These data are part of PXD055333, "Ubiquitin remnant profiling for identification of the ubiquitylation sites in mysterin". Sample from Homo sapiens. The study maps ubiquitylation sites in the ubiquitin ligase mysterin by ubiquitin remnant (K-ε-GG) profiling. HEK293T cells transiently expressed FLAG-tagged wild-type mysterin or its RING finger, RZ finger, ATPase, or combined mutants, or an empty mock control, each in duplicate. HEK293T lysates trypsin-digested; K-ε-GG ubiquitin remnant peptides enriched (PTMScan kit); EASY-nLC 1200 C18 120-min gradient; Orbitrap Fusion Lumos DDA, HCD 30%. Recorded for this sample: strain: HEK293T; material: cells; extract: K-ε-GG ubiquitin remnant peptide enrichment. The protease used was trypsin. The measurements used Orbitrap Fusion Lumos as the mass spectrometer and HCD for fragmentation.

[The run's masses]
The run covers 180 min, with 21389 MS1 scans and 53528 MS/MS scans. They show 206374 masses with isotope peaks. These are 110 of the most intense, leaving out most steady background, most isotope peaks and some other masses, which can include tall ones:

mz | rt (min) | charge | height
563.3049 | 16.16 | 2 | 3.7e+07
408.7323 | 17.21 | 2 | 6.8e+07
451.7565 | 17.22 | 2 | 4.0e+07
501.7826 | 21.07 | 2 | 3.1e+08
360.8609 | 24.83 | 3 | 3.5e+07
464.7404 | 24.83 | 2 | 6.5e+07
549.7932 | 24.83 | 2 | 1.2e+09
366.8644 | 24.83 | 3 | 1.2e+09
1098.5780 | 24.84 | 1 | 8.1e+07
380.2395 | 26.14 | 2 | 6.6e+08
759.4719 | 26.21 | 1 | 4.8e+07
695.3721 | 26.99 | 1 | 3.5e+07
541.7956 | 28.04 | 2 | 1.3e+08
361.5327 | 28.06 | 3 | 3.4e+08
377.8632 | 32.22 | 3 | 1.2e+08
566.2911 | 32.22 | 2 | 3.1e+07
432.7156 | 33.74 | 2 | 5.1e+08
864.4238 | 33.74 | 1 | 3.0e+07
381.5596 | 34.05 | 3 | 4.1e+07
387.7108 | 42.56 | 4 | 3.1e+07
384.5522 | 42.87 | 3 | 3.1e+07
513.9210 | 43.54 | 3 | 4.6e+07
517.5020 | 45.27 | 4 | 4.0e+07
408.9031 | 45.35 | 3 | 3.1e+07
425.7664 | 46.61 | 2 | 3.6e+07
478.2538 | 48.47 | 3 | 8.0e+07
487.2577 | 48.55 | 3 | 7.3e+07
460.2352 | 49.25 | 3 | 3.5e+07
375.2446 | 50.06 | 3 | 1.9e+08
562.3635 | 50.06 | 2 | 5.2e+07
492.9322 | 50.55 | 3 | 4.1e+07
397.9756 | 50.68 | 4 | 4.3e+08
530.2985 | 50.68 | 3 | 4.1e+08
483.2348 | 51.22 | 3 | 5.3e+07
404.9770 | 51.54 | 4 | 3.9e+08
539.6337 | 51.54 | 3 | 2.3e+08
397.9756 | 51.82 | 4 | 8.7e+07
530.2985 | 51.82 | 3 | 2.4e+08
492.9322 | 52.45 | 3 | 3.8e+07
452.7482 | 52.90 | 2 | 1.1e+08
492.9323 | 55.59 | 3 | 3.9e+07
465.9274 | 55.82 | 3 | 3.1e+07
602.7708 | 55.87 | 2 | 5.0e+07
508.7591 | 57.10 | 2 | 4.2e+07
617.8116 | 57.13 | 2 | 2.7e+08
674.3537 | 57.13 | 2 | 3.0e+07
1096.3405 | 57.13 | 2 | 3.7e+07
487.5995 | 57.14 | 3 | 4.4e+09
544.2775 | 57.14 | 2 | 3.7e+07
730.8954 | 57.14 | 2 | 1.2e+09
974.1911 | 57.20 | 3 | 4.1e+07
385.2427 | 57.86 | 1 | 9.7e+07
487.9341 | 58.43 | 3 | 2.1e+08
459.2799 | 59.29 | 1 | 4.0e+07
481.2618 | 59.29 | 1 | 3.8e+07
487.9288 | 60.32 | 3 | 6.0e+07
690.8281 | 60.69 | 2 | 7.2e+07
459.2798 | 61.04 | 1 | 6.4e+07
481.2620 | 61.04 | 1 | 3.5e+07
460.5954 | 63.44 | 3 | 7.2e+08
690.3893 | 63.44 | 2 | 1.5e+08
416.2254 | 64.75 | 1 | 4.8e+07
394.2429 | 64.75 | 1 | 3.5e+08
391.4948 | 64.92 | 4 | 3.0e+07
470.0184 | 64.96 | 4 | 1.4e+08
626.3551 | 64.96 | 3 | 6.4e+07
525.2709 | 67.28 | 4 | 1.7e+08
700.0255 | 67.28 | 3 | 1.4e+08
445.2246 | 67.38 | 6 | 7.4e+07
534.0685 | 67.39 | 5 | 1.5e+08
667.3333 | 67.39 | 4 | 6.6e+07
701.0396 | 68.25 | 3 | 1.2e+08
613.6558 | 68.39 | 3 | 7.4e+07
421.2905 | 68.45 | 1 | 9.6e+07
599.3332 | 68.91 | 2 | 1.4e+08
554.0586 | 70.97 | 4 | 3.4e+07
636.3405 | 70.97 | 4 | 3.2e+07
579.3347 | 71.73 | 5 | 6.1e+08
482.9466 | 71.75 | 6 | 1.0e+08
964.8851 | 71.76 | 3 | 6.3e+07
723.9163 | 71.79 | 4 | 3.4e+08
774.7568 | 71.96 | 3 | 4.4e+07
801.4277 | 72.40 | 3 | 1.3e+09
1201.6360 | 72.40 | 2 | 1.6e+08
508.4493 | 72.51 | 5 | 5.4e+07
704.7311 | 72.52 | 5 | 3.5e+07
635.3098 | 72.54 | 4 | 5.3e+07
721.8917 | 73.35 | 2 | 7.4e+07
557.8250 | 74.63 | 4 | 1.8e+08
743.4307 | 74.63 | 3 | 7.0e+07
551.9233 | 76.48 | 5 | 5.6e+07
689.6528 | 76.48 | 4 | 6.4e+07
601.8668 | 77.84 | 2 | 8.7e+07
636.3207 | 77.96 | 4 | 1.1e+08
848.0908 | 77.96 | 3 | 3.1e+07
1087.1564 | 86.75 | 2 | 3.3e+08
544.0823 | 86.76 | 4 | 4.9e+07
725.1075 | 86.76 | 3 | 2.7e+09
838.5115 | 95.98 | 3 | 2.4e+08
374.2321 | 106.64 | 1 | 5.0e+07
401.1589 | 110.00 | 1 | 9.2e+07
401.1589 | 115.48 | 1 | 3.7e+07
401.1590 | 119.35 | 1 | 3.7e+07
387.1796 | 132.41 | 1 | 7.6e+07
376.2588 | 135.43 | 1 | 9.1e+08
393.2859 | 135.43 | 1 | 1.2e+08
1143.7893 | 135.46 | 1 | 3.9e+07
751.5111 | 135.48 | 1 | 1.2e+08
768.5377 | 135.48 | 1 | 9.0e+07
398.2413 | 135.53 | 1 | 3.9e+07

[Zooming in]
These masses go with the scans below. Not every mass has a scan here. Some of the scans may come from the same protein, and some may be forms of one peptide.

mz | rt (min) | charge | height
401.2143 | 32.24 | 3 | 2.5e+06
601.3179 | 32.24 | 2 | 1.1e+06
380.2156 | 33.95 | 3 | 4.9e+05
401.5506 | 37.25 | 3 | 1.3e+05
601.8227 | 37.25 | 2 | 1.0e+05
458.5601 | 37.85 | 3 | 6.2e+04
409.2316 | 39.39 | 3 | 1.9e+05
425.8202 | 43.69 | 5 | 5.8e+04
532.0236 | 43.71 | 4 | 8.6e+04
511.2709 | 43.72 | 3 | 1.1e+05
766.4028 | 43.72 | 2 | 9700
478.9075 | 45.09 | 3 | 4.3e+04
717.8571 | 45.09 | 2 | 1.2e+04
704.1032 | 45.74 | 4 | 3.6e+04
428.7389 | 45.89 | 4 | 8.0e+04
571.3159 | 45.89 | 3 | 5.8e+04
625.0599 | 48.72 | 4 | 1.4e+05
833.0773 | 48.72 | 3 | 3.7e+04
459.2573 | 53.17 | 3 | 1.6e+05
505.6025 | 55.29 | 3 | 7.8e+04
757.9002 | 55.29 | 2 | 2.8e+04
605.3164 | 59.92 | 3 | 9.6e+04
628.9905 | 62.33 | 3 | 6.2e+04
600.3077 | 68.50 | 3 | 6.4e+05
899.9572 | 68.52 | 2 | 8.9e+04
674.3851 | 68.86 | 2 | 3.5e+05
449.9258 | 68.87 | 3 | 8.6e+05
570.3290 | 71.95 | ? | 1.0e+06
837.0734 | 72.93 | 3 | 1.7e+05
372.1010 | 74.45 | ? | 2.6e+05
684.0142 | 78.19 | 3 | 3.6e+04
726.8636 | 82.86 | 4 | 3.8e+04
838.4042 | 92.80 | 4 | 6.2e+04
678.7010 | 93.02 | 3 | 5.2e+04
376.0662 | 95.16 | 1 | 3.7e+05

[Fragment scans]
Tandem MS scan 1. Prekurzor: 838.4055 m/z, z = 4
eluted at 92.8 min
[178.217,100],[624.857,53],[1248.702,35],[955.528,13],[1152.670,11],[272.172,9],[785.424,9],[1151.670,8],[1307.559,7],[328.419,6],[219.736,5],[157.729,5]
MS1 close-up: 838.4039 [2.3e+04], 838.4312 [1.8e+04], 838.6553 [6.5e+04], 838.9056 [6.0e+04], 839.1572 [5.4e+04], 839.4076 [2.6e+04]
Best hit: EENDLGLFGYWQTEEYQPPVAVDGK(+114.04)VPR
Reliability: 0.60
Other candidates: something unlisted (0.40)
From: DNA repair protein complementing XP-C cells (XPC, Q01831), if the peptide is right
Identified fragments: {"272.172": "y2", "785.424": "y6", "955.528": "y8", "1151.670": "y10", "1248.702": "y11", "624.857": "y11^2", "1307.559": "b11-17", "1152.670": "y10 isotope"}

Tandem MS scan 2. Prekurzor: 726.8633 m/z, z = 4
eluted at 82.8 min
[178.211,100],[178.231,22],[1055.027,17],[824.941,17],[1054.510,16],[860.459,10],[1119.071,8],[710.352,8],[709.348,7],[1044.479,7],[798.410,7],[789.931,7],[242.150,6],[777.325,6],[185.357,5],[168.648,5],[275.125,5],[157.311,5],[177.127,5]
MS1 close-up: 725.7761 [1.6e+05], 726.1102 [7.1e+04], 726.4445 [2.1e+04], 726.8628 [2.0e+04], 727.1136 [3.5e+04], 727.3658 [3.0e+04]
Best hit: LQGQLEQGDDTAAERLEK(+114.04)VYEELR
Reliability: 0.60
Other candidates: something unlisted (0.40)
From: ATP-binding cassette sub-family F member 1 (ABCF1, Q8NE71), if the peptide is right
Identified fragments: {"709.348": "y5", "824.941": "y12^2", "860.459": "y13^2", "1054.510": "y17^2", "242.150": "b2"}

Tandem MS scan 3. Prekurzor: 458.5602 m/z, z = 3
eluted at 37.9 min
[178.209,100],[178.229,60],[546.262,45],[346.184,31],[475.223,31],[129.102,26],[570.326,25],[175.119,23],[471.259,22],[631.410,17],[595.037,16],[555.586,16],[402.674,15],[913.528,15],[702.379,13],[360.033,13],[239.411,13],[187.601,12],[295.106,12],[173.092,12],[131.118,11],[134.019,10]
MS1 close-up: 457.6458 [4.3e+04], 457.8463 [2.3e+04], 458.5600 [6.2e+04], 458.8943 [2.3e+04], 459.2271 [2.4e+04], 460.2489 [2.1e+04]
Best hit: K(+114.04)EVVEEAENGR
Reliability: 0.99
From: Prothymosin alpha (PTMA, P06454)
Identified fragments: {"175.119": "y1", "346.184": "y3", "475.223": "y4", "546.262": "y5", "402.674": "y7^2", "471.259": "b3", "570.326": "b4"}

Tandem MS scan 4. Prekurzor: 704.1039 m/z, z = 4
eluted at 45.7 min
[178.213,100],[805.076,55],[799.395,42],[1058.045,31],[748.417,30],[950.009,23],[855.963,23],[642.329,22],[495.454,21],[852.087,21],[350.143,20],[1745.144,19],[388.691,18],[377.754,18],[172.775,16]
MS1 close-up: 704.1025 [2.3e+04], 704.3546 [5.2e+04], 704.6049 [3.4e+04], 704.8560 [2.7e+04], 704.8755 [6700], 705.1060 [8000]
Best hit: LTADPGGSSETSSQVLENHTK(+114.04)PKTSK
Reliability: 0.30
Other candidates: LTADPGGSSETSSQVLENHTKPK(+114.04)TSK (0.15); LTADPGGSSETSSQVLENHTKPKTSK(+114.04) (0.15); something unlisted (0.40)
Positional isomers that this scan does not fully resolve.
From: DNA repair protein complementing XP-C cells (XPC, Q01831), if the peptide is right
Identified fragments under the best match: {"748.417": "y12^2", "855.963": "y14^2", "950.009": "y16^2", "1058.045": "y18^2", "805.076": "y22^3"}

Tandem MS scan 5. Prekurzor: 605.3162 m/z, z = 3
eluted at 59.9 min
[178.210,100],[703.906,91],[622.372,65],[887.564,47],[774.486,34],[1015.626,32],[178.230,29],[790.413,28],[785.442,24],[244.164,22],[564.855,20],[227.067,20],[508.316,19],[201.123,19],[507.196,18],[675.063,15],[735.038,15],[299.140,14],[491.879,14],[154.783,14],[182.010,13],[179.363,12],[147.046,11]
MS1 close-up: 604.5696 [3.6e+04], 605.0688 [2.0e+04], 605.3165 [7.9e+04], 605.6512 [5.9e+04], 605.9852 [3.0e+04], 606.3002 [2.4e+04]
Best hit: EDYYDIQLSIKGKK(+114.04)
Reliability: 0.55
Other candidates: EDYYDIQLSIKGK(+114.04)K (0.25); EDYYDIQLSIK(+114.04)GKK (0.15)
Positional isomers that this scan does not fully resolve.
From: Ubiquitin carboxyl-terminal hydrolase 7 (USP7, Q93009)
Identified fragments under the best match: {"774.486": "y6", "887.564": "y7", "1015.626": "y8", "508.316": "y8^2", "564.855": "y9^2", "622.372": "y10^2", "703.906": "y11^2", "785.442": "y12^2", "227.067": "b2-18", "201.123": "LS internal"}

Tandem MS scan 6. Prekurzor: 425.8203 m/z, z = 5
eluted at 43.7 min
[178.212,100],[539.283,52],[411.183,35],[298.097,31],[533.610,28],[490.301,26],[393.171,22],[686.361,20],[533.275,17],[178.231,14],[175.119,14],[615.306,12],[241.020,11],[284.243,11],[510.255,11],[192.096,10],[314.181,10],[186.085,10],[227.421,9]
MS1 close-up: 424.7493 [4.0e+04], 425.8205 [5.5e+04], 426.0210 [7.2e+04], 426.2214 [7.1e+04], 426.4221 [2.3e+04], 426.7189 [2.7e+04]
Best hit: HC(+57.02)LVTYRPDK(+114.04)NHTTIR
Reliability: 0.90
From: E3 ubiquitin-protein ligase RFWD3 (RFWD3, Q6PCD5)
Identified fragments: {"175.119": "y1", "490.301": "y4", "314.181": "y5^2", "539.283": "y12^3", "298.097": "b2", "411.183": "b3", "510.255": "b4", "393.171": "b3-18"}

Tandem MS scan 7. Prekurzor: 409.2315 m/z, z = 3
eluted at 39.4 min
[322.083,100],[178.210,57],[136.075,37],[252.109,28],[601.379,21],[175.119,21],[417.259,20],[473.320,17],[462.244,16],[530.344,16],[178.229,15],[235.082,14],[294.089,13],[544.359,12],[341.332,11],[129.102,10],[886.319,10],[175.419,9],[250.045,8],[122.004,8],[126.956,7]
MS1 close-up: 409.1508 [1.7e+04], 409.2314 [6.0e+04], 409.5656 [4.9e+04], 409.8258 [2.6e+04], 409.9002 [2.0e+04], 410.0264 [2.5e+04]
Best hit: NHPLYALK(+114.04)R
Reliability: 0.99
From: DNA repair protein complementing XP-C cells (XPC, Q01831)
Identified fragments: {"175.119": "y1", "417.259": "y2", "530.344": "y3", "601.379": "y4", "252.109": "b2", "462.244": "b4", "235.082": "b2-17", "136.075": "immonium Y"}

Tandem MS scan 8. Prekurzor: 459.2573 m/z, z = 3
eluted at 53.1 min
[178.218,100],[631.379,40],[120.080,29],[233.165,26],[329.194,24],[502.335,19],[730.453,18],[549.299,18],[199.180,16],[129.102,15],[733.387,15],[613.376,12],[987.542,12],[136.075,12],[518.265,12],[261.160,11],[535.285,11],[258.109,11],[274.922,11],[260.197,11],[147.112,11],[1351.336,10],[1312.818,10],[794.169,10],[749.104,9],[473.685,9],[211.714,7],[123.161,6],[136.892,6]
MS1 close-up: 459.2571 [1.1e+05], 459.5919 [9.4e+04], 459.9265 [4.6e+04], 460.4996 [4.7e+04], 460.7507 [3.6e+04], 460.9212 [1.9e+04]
Best hit: IFQEQVEK(+114.04)LK
Reliability: 0.99
From: COUP transcription factor 2 (NR2F2, P24468) (or a close relative)
Identified fragments: {"147.112": "y1", "260.197": "y2", "502.335": "y3", "631.379": "y4", "730.453": "y5", "987.542": "y7", "261.160": "b2", "518.265": "b4", "129.102": "y1-18", "613.376": "y4-18", "549.299": "y8-18^2", "233.165": "a2", "258.109": "QE internal", "120.080": "immonium F"}

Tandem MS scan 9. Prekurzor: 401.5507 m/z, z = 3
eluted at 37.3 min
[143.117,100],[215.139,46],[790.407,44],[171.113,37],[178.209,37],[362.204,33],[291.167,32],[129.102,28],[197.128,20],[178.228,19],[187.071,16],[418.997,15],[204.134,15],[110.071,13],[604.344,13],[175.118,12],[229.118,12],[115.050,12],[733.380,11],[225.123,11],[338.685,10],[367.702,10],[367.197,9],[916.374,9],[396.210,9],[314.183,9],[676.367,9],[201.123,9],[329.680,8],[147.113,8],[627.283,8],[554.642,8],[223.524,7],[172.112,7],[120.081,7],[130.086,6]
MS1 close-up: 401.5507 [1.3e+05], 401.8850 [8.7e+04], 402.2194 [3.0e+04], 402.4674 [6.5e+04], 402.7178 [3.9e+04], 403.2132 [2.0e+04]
Best hit: AVELGEK(+114.04)ASGK
Reliability: 0.99
From: Ubiquitin carboxyl-terminal hydrolase 7 (USP7, Q93009)
Identified fragments: {"147.113": "y1", "204.134": "y2", "291.167": "y3", "362.204": "y4", "604.344": "y5", "733.380": "y6", "367.197": "y6^2", "790.407": "y7", "171.113": "b2", "129.102": "y1-18", "130.086": "y1-17", "143.117": "a2", "187.071": "GE internal", "201.123": "VE-28 internal", "229.118": "VE internal", "314.183": "K(+114.04)A internal"}

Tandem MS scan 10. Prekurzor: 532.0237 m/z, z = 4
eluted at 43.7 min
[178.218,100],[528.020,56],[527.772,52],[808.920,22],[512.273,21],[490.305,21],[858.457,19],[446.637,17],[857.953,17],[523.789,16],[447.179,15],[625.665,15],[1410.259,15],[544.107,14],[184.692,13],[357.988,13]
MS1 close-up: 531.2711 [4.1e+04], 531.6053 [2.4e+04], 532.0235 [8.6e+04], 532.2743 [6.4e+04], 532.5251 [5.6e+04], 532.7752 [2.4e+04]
Best hit: HC(+57.02)LVTYRPDK(+114.04)NHTTIR
Reliability: 0.60
Other candidates: something unlisted (0.40)
From: E3 ubiquitin-protein ligase RFWD3 (RFWD3, Q6PCD5), if the peptide is right
Identified fragments: {"490.305": "y4", "857.953": "y13^2", "527.772": "p-17^4", "528.020": "p-17^4 isotope", "858.457": "y13^2 isotope"}

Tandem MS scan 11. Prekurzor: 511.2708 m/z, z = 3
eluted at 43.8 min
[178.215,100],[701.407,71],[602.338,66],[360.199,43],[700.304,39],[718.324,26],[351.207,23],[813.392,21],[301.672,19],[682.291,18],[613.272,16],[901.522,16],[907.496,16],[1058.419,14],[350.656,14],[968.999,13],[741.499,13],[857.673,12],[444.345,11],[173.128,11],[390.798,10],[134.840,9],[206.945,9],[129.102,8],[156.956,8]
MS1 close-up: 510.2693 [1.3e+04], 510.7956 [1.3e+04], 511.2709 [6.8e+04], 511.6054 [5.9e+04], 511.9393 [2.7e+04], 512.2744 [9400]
Best hit: HSATFSSIVK(+114.04)GQR
Reliability: 0.90
From: Microtubule-associated protein 1S (MAP1S, Q66K74)
Identified fragments: {"360.199": "y3", "602.338": "y4", "301.672": "y4^2", "701.407": "y5", "351.207": "y5^2", "901.522": "y7", "613.272": "b6-18", "700.304": "b7-18", "350.656": "b7-18^2", "813.392": "b8-18"}

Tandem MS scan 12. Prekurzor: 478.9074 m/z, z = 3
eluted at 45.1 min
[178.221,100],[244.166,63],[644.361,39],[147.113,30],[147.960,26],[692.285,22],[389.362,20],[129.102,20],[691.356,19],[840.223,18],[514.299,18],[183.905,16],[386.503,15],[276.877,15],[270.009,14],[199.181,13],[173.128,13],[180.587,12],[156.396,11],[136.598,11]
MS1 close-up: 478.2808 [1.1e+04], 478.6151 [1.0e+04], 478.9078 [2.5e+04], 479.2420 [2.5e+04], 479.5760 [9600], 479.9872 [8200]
Best hit: MK(+114.04)GTC(+57.02)VEGTIPK
Reliability: 0.90
From: Ubiquitin carboxyl-terminal hydrolase 7 (USP7, Q93009)
Identified fragments: {"147.113": "y1", "244.166": "y2", "644.361": "y6", "692.285": "b5", "129.102": "y1-18"}

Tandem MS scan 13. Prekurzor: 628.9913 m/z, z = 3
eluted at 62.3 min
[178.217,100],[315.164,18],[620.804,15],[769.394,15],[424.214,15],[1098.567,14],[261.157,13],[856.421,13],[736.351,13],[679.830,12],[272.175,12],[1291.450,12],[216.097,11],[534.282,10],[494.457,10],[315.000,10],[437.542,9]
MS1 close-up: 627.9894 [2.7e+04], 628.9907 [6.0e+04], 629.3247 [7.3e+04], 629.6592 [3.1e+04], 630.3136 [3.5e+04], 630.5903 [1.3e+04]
Best hit: VSQVIMEK(+114.04)STMLYNK
Reliability: 0.99
From: PC4 and SFRS1-interacting protein (PSIP1, O75475)
Identified fragments: {"261.157": "y2", "424.214": "y3", "769.394": "y6", "856.421": "y7", "1098.567": "y8", "679.830": "y10^2", "315.164": "b3"}

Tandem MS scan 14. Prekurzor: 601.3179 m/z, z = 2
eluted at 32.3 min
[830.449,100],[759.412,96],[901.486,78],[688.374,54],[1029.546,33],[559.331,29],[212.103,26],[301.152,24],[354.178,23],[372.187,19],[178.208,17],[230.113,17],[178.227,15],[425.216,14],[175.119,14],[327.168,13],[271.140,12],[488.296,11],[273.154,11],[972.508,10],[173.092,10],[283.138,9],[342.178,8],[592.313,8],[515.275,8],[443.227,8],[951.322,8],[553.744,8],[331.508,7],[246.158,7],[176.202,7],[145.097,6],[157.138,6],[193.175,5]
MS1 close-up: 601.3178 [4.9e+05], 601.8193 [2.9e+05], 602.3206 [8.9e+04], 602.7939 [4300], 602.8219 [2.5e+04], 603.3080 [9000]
Best hit: ATGAAAAEAK(+114.04)AR
Reliability: 0.99
From: ATP-binding cassette sub-family F member 1 (ABCF1, Q8NE71)
Identified fragments: {"175.119": "y1", "246.158": "y2", "488.296": "y3", "559.331": "y4", "688.374": "y5", "759.412": "y6", "830.449": "y7", "901.486": "y8", "1029.546": "y10", "515.275": "y10^2", "173.092": "b2", "230.113": "b3", "301.152": "b4", "372.187": "b5", "443.227": "b6", "212.103": "b3-18", "283.138": "b4-18", "354.178": "b5-18", "425.216": "b6-18", "145.097": "a2", "273.154": "a4", "592.313": "p-18^2", "271.140": "GAAA internal"}

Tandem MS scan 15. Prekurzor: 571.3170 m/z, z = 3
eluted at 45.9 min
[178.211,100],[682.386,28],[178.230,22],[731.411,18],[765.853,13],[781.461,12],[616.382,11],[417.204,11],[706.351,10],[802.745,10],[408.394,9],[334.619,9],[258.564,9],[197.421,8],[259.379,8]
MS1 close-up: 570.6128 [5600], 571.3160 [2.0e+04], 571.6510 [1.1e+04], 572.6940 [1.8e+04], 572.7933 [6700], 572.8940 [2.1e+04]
Best hit: KSPGVAAAVAEDGGLK(+114.04)K
Reliability: 0.85
Other candidates: something unlisted (0.15)
From: DCN1-like protein 5 (DCUN1D5, Q9BTE7)
Identified fragments: {"616.382": "y5", "731.411": "y6", "682.386": "b8", "781.461": "b9"}

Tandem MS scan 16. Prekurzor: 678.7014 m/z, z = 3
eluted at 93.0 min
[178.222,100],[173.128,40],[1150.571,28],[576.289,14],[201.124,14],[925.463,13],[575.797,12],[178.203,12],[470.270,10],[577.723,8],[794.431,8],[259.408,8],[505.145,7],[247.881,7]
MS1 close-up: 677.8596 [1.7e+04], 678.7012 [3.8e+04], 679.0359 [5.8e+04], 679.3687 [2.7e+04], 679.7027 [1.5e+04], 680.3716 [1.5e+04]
Best hit: SILNK(+114.04)LTPQMFQQLMK
Reliability: 0.90
From: Eukaryotic translation initiation factor 4 gamma 1 (EIF4G1, Q04637)
Identified fragments: {"794.431": "y6", "925.463": "y7", "1150.571": "y9", "575.797": "y9^2", "201.124": "b2", "173.128": "a2", "470.270": "LNK(+114.04) internal"}

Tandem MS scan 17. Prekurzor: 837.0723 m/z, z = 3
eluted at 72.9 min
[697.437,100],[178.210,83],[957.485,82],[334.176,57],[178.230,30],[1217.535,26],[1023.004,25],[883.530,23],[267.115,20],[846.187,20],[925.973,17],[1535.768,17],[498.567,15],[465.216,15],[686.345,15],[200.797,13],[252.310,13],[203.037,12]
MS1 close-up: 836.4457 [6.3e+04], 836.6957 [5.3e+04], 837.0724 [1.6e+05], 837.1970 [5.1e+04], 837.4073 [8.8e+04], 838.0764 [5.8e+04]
Best hit: AVYMMPTEGDDSSK(+114.04)SVPLALQR
Reliability: 0.60
Other candidates: something unlisted (0.40)
From: Ubiquitin carboxyl-terminal hydrolase 7 (USP7, Q93009), if the peptide is right
Identified fragments: {"697.437": "y6", "883.530": "y8", "957.485": "y17^2", "1023.004": "y18^2", "334.176": "b3", "465.216": "b4"}

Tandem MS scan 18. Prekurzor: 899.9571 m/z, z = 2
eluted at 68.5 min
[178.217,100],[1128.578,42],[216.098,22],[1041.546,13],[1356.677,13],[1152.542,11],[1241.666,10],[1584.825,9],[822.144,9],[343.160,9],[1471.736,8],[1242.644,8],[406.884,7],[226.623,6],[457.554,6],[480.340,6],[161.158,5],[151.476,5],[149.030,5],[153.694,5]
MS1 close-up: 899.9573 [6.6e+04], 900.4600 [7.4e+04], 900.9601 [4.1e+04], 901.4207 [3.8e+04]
Best hit: SQLNDISSFK(+114.04)NIYR
Reliability: 0.90
From: DCN1-like protein 5 (DCUN1D5, Q9BTE7)
Identified fragments: {"1041.546": "y7", "1128.578": "y8", "1241.666": "y9", "1356.677": "y10", "216.098": "b2", "343.160": "LND internal"}

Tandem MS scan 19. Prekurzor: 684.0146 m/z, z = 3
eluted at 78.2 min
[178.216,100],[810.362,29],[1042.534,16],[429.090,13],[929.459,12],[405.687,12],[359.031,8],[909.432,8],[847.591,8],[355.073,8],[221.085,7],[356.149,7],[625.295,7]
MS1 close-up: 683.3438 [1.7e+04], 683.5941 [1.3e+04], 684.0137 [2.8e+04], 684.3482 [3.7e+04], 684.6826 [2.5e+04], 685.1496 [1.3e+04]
Best hit: GK(+114.04)NC(+57.02)ELLLVVPEEVEAH
Reliability: 0.90
From: Josephin-1 (JOSD1, Q15040)
Identified fragments: {"810.362": "y7", "405.687": "y7^2", "909.432": "y8", "929.459": "b7", "1042.534": "b8"}

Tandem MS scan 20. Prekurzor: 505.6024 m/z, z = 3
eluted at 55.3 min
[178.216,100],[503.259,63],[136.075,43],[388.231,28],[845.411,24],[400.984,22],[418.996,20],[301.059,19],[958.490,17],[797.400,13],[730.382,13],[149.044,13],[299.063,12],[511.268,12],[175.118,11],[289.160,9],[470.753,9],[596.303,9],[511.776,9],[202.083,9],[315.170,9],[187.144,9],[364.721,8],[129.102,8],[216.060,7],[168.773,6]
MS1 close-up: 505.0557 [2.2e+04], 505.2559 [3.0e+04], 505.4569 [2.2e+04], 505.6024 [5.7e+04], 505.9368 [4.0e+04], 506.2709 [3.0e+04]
Best hit: NSLK(+114.04)IDNLDVNR
Reliability: 0.99
From: PC4 and SFRS1-interacting protein (PSIP1, O75475)
Identified fragments: {"175.118": "y1", "289.160": "y2", "388.231": "y3", "503.259": "y4", "730.382": "y6", "845.411": "y7", "958.490": "y8", "202.083": "b2", "315.170": "b3", "470.753": "y8-18^2"}

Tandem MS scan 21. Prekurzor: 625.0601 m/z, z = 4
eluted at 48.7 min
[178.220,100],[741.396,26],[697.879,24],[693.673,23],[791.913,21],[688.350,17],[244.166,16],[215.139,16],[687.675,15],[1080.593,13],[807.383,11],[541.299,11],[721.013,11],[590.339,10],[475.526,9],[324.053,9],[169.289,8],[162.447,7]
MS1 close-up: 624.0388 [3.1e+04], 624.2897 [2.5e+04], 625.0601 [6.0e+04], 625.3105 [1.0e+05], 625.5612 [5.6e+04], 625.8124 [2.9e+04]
Best hit: LTADPGGSSETSSQVLENHTK(+114.04)PK
Reliability: 0.90
From: DNA repair protein complementing XP-C cells (XPC, Q01831)
Identified fragments: {"244.166": "y2", "1080.593": "y8", "590.339": "y9^2", "697.879": "y11^2", "741.396": "y12^2", "791.913": "y13^2", "215.139": "b2"}

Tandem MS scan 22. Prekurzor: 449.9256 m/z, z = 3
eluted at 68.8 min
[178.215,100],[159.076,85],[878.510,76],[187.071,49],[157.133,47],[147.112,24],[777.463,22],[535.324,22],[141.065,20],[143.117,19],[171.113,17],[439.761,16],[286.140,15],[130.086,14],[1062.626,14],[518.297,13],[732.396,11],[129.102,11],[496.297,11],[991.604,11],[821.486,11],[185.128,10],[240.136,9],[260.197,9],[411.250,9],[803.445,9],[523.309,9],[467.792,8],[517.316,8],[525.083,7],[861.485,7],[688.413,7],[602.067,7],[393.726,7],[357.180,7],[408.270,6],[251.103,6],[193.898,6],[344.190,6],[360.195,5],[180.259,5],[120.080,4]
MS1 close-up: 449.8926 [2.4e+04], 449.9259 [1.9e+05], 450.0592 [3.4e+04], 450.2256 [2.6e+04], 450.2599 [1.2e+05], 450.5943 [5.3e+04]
Best hit: DAVAITK(+114.04)QFLK
Reliability: 0.99
From: Vacuolar protein sorting-associated protein 45 (VPS45, Q9NRW7)
Identified fragments: {"147.112": "y1", "260.197": "y2", "535.324": "y4", "777.463": "y5", "878.510": "y6", "439.761": "y6^2", "991.604": "y7", "496.297": "y7^2", "1062.626": "y8", "187.071": "b2", "286.140": "b3", "357.180": "b4", "129.102": "y1-18", "130.086": "y1-17", "517.316": "y4-18", "518.297": "y4-17", "861.485": "y6-17", "523.309": "y8-17^2", "159.076": "a2", "143.117": "AV-28 internal", "157.133": "AI-28 internal", "171.113": "AV internal", "185.128": "AI internal", "120.080": "immonium F"}

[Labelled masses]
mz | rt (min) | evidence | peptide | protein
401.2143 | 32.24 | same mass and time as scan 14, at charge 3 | ATGAAAAEAK(+114.04)AR | ABCF1
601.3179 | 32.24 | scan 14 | ATGAAAAEAK(+114.04)AR | ABCF1
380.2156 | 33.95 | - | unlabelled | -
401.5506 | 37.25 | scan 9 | AVELGEK(+114.04)ASGK | USP7
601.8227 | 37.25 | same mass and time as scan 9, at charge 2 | AVELGEK(+114.04)ASGK | USP7
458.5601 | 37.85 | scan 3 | K(+114.04)EVVEEAENGR | PTMA
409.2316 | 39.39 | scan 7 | NHPLYALK(+114.04)R | XPC
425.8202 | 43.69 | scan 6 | HC(+57.02)LVTYRPDK(+114.04)NHTTIR | RFWD3
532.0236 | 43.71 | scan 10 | HC(+57.02)LVTYRPDK(+114.04)NHTTIR (uncertain) | RFWD3, if the peptide is right
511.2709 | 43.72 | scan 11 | HSATFSSIVK(+114.04)GQR | MAP1S
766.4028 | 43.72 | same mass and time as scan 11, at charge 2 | HSATFSSIVK(+114.04)GQR | MAP1S
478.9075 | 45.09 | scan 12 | MK(+114.04)GTC(+57.02)VEGTIPK | USP7
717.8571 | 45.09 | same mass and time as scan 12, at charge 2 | MK(+114.04)GTC(+57.02)VEGTIPK | USP7
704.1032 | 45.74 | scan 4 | LTADPGGSSETSSQVLENHTK(+114.04)PKTSK (only a guess) | XPC, if the peptide is right
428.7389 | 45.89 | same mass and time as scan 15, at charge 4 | KSPGVAAAVAEDGGLK(+114.04)K | DCUN1D5
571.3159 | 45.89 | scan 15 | KSPGVAAAVAEDGGLK(+114.04)K | DCUN1D5
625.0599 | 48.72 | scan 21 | LTADPGGSSETSSQVLENHTK(+114.04)PK | XPC
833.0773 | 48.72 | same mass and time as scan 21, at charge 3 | LTADPGGSSETSSQVLENHTK(+114.04)PK | XPC
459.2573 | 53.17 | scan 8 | IFQEQVEK(+114.04)LK | NR2F2 (or a close relative)
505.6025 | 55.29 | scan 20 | NSLK(+114.04)IDNLDVNR | PSIP1
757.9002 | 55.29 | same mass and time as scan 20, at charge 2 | NSLK(+114.04)IDNLDVNR | PSIP1
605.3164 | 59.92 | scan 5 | EDYYDIQLSIKGKK(+114.04) (site uncertain) | USP7
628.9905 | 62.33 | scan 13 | VSQVIMEK(+114.04)STMLYNK | PSIP1
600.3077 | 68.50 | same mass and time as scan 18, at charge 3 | SQLNDISSFK(+114.04)NIYR | DCUN1D5
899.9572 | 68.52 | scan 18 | SQLNDISSFK(+114.04)NIYR | DCUN1D5
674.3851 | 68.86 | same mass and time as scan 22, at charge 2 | DAVAITK(+114.04)QFLK | VPS45
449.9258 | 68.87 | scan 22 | DAVAITK(+114.04)QFLK | VPS45
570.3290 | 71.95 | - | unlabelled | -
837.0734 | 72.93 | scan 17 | AVYMMPTEGDDSSK(+114.04)SVPLALQR (uncertain) | USP7, if the peptide is right
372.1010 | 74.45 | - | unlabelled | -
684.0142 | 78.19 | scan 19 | GK(+114.04)NC(+57.02)ELLLVVPEEVEAH | JOSD1
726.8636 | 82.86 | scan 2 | LQGQLEQGDDTAAERLEK(+114.04)VYEELR (uncertain) | ABCF1, if the peptide is right
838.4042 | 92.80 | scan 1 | EENDLGLFGYWQTEEYQPPVAVDGK(+114.04)VPR (uncertain) | XPC, if the peptide is right
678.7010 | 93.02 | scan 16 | SILNK(+114.04)LTPQMFQQLMK | EIF4G1
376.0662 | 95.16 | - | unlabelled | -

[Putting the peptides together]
- Scans 5, 9 and 12: 3 peptides of Ubiquitin carboxyl-terminal hydrolase 7 (USP7, Q93009). These scans cover residues 311-322, 345-358 and 928-938 of its 1102 residues. Scan 17 may belong here too.
- Scans 7 and 21: 2 peptides of DNA repair protein complementing XP-C cells (XPC, Q01831). These scans cover residues 339-361 and 643-651 of its 940 residues. Scans 1 and 4 may belong here too.
- Scans 13 and 20: 2 peptides of PC4 and SFRS1-interacting protein (PSIP1, O75475). These scans cover residues 361-372 and 408-422 of its 530 residues.
- Scans 15 and 18: 2 peptides of DCN1-like protein 5 (DCUN1D5, Q9BTE7). These scans cover residues 8-24 and 130-143 of its 237 residues.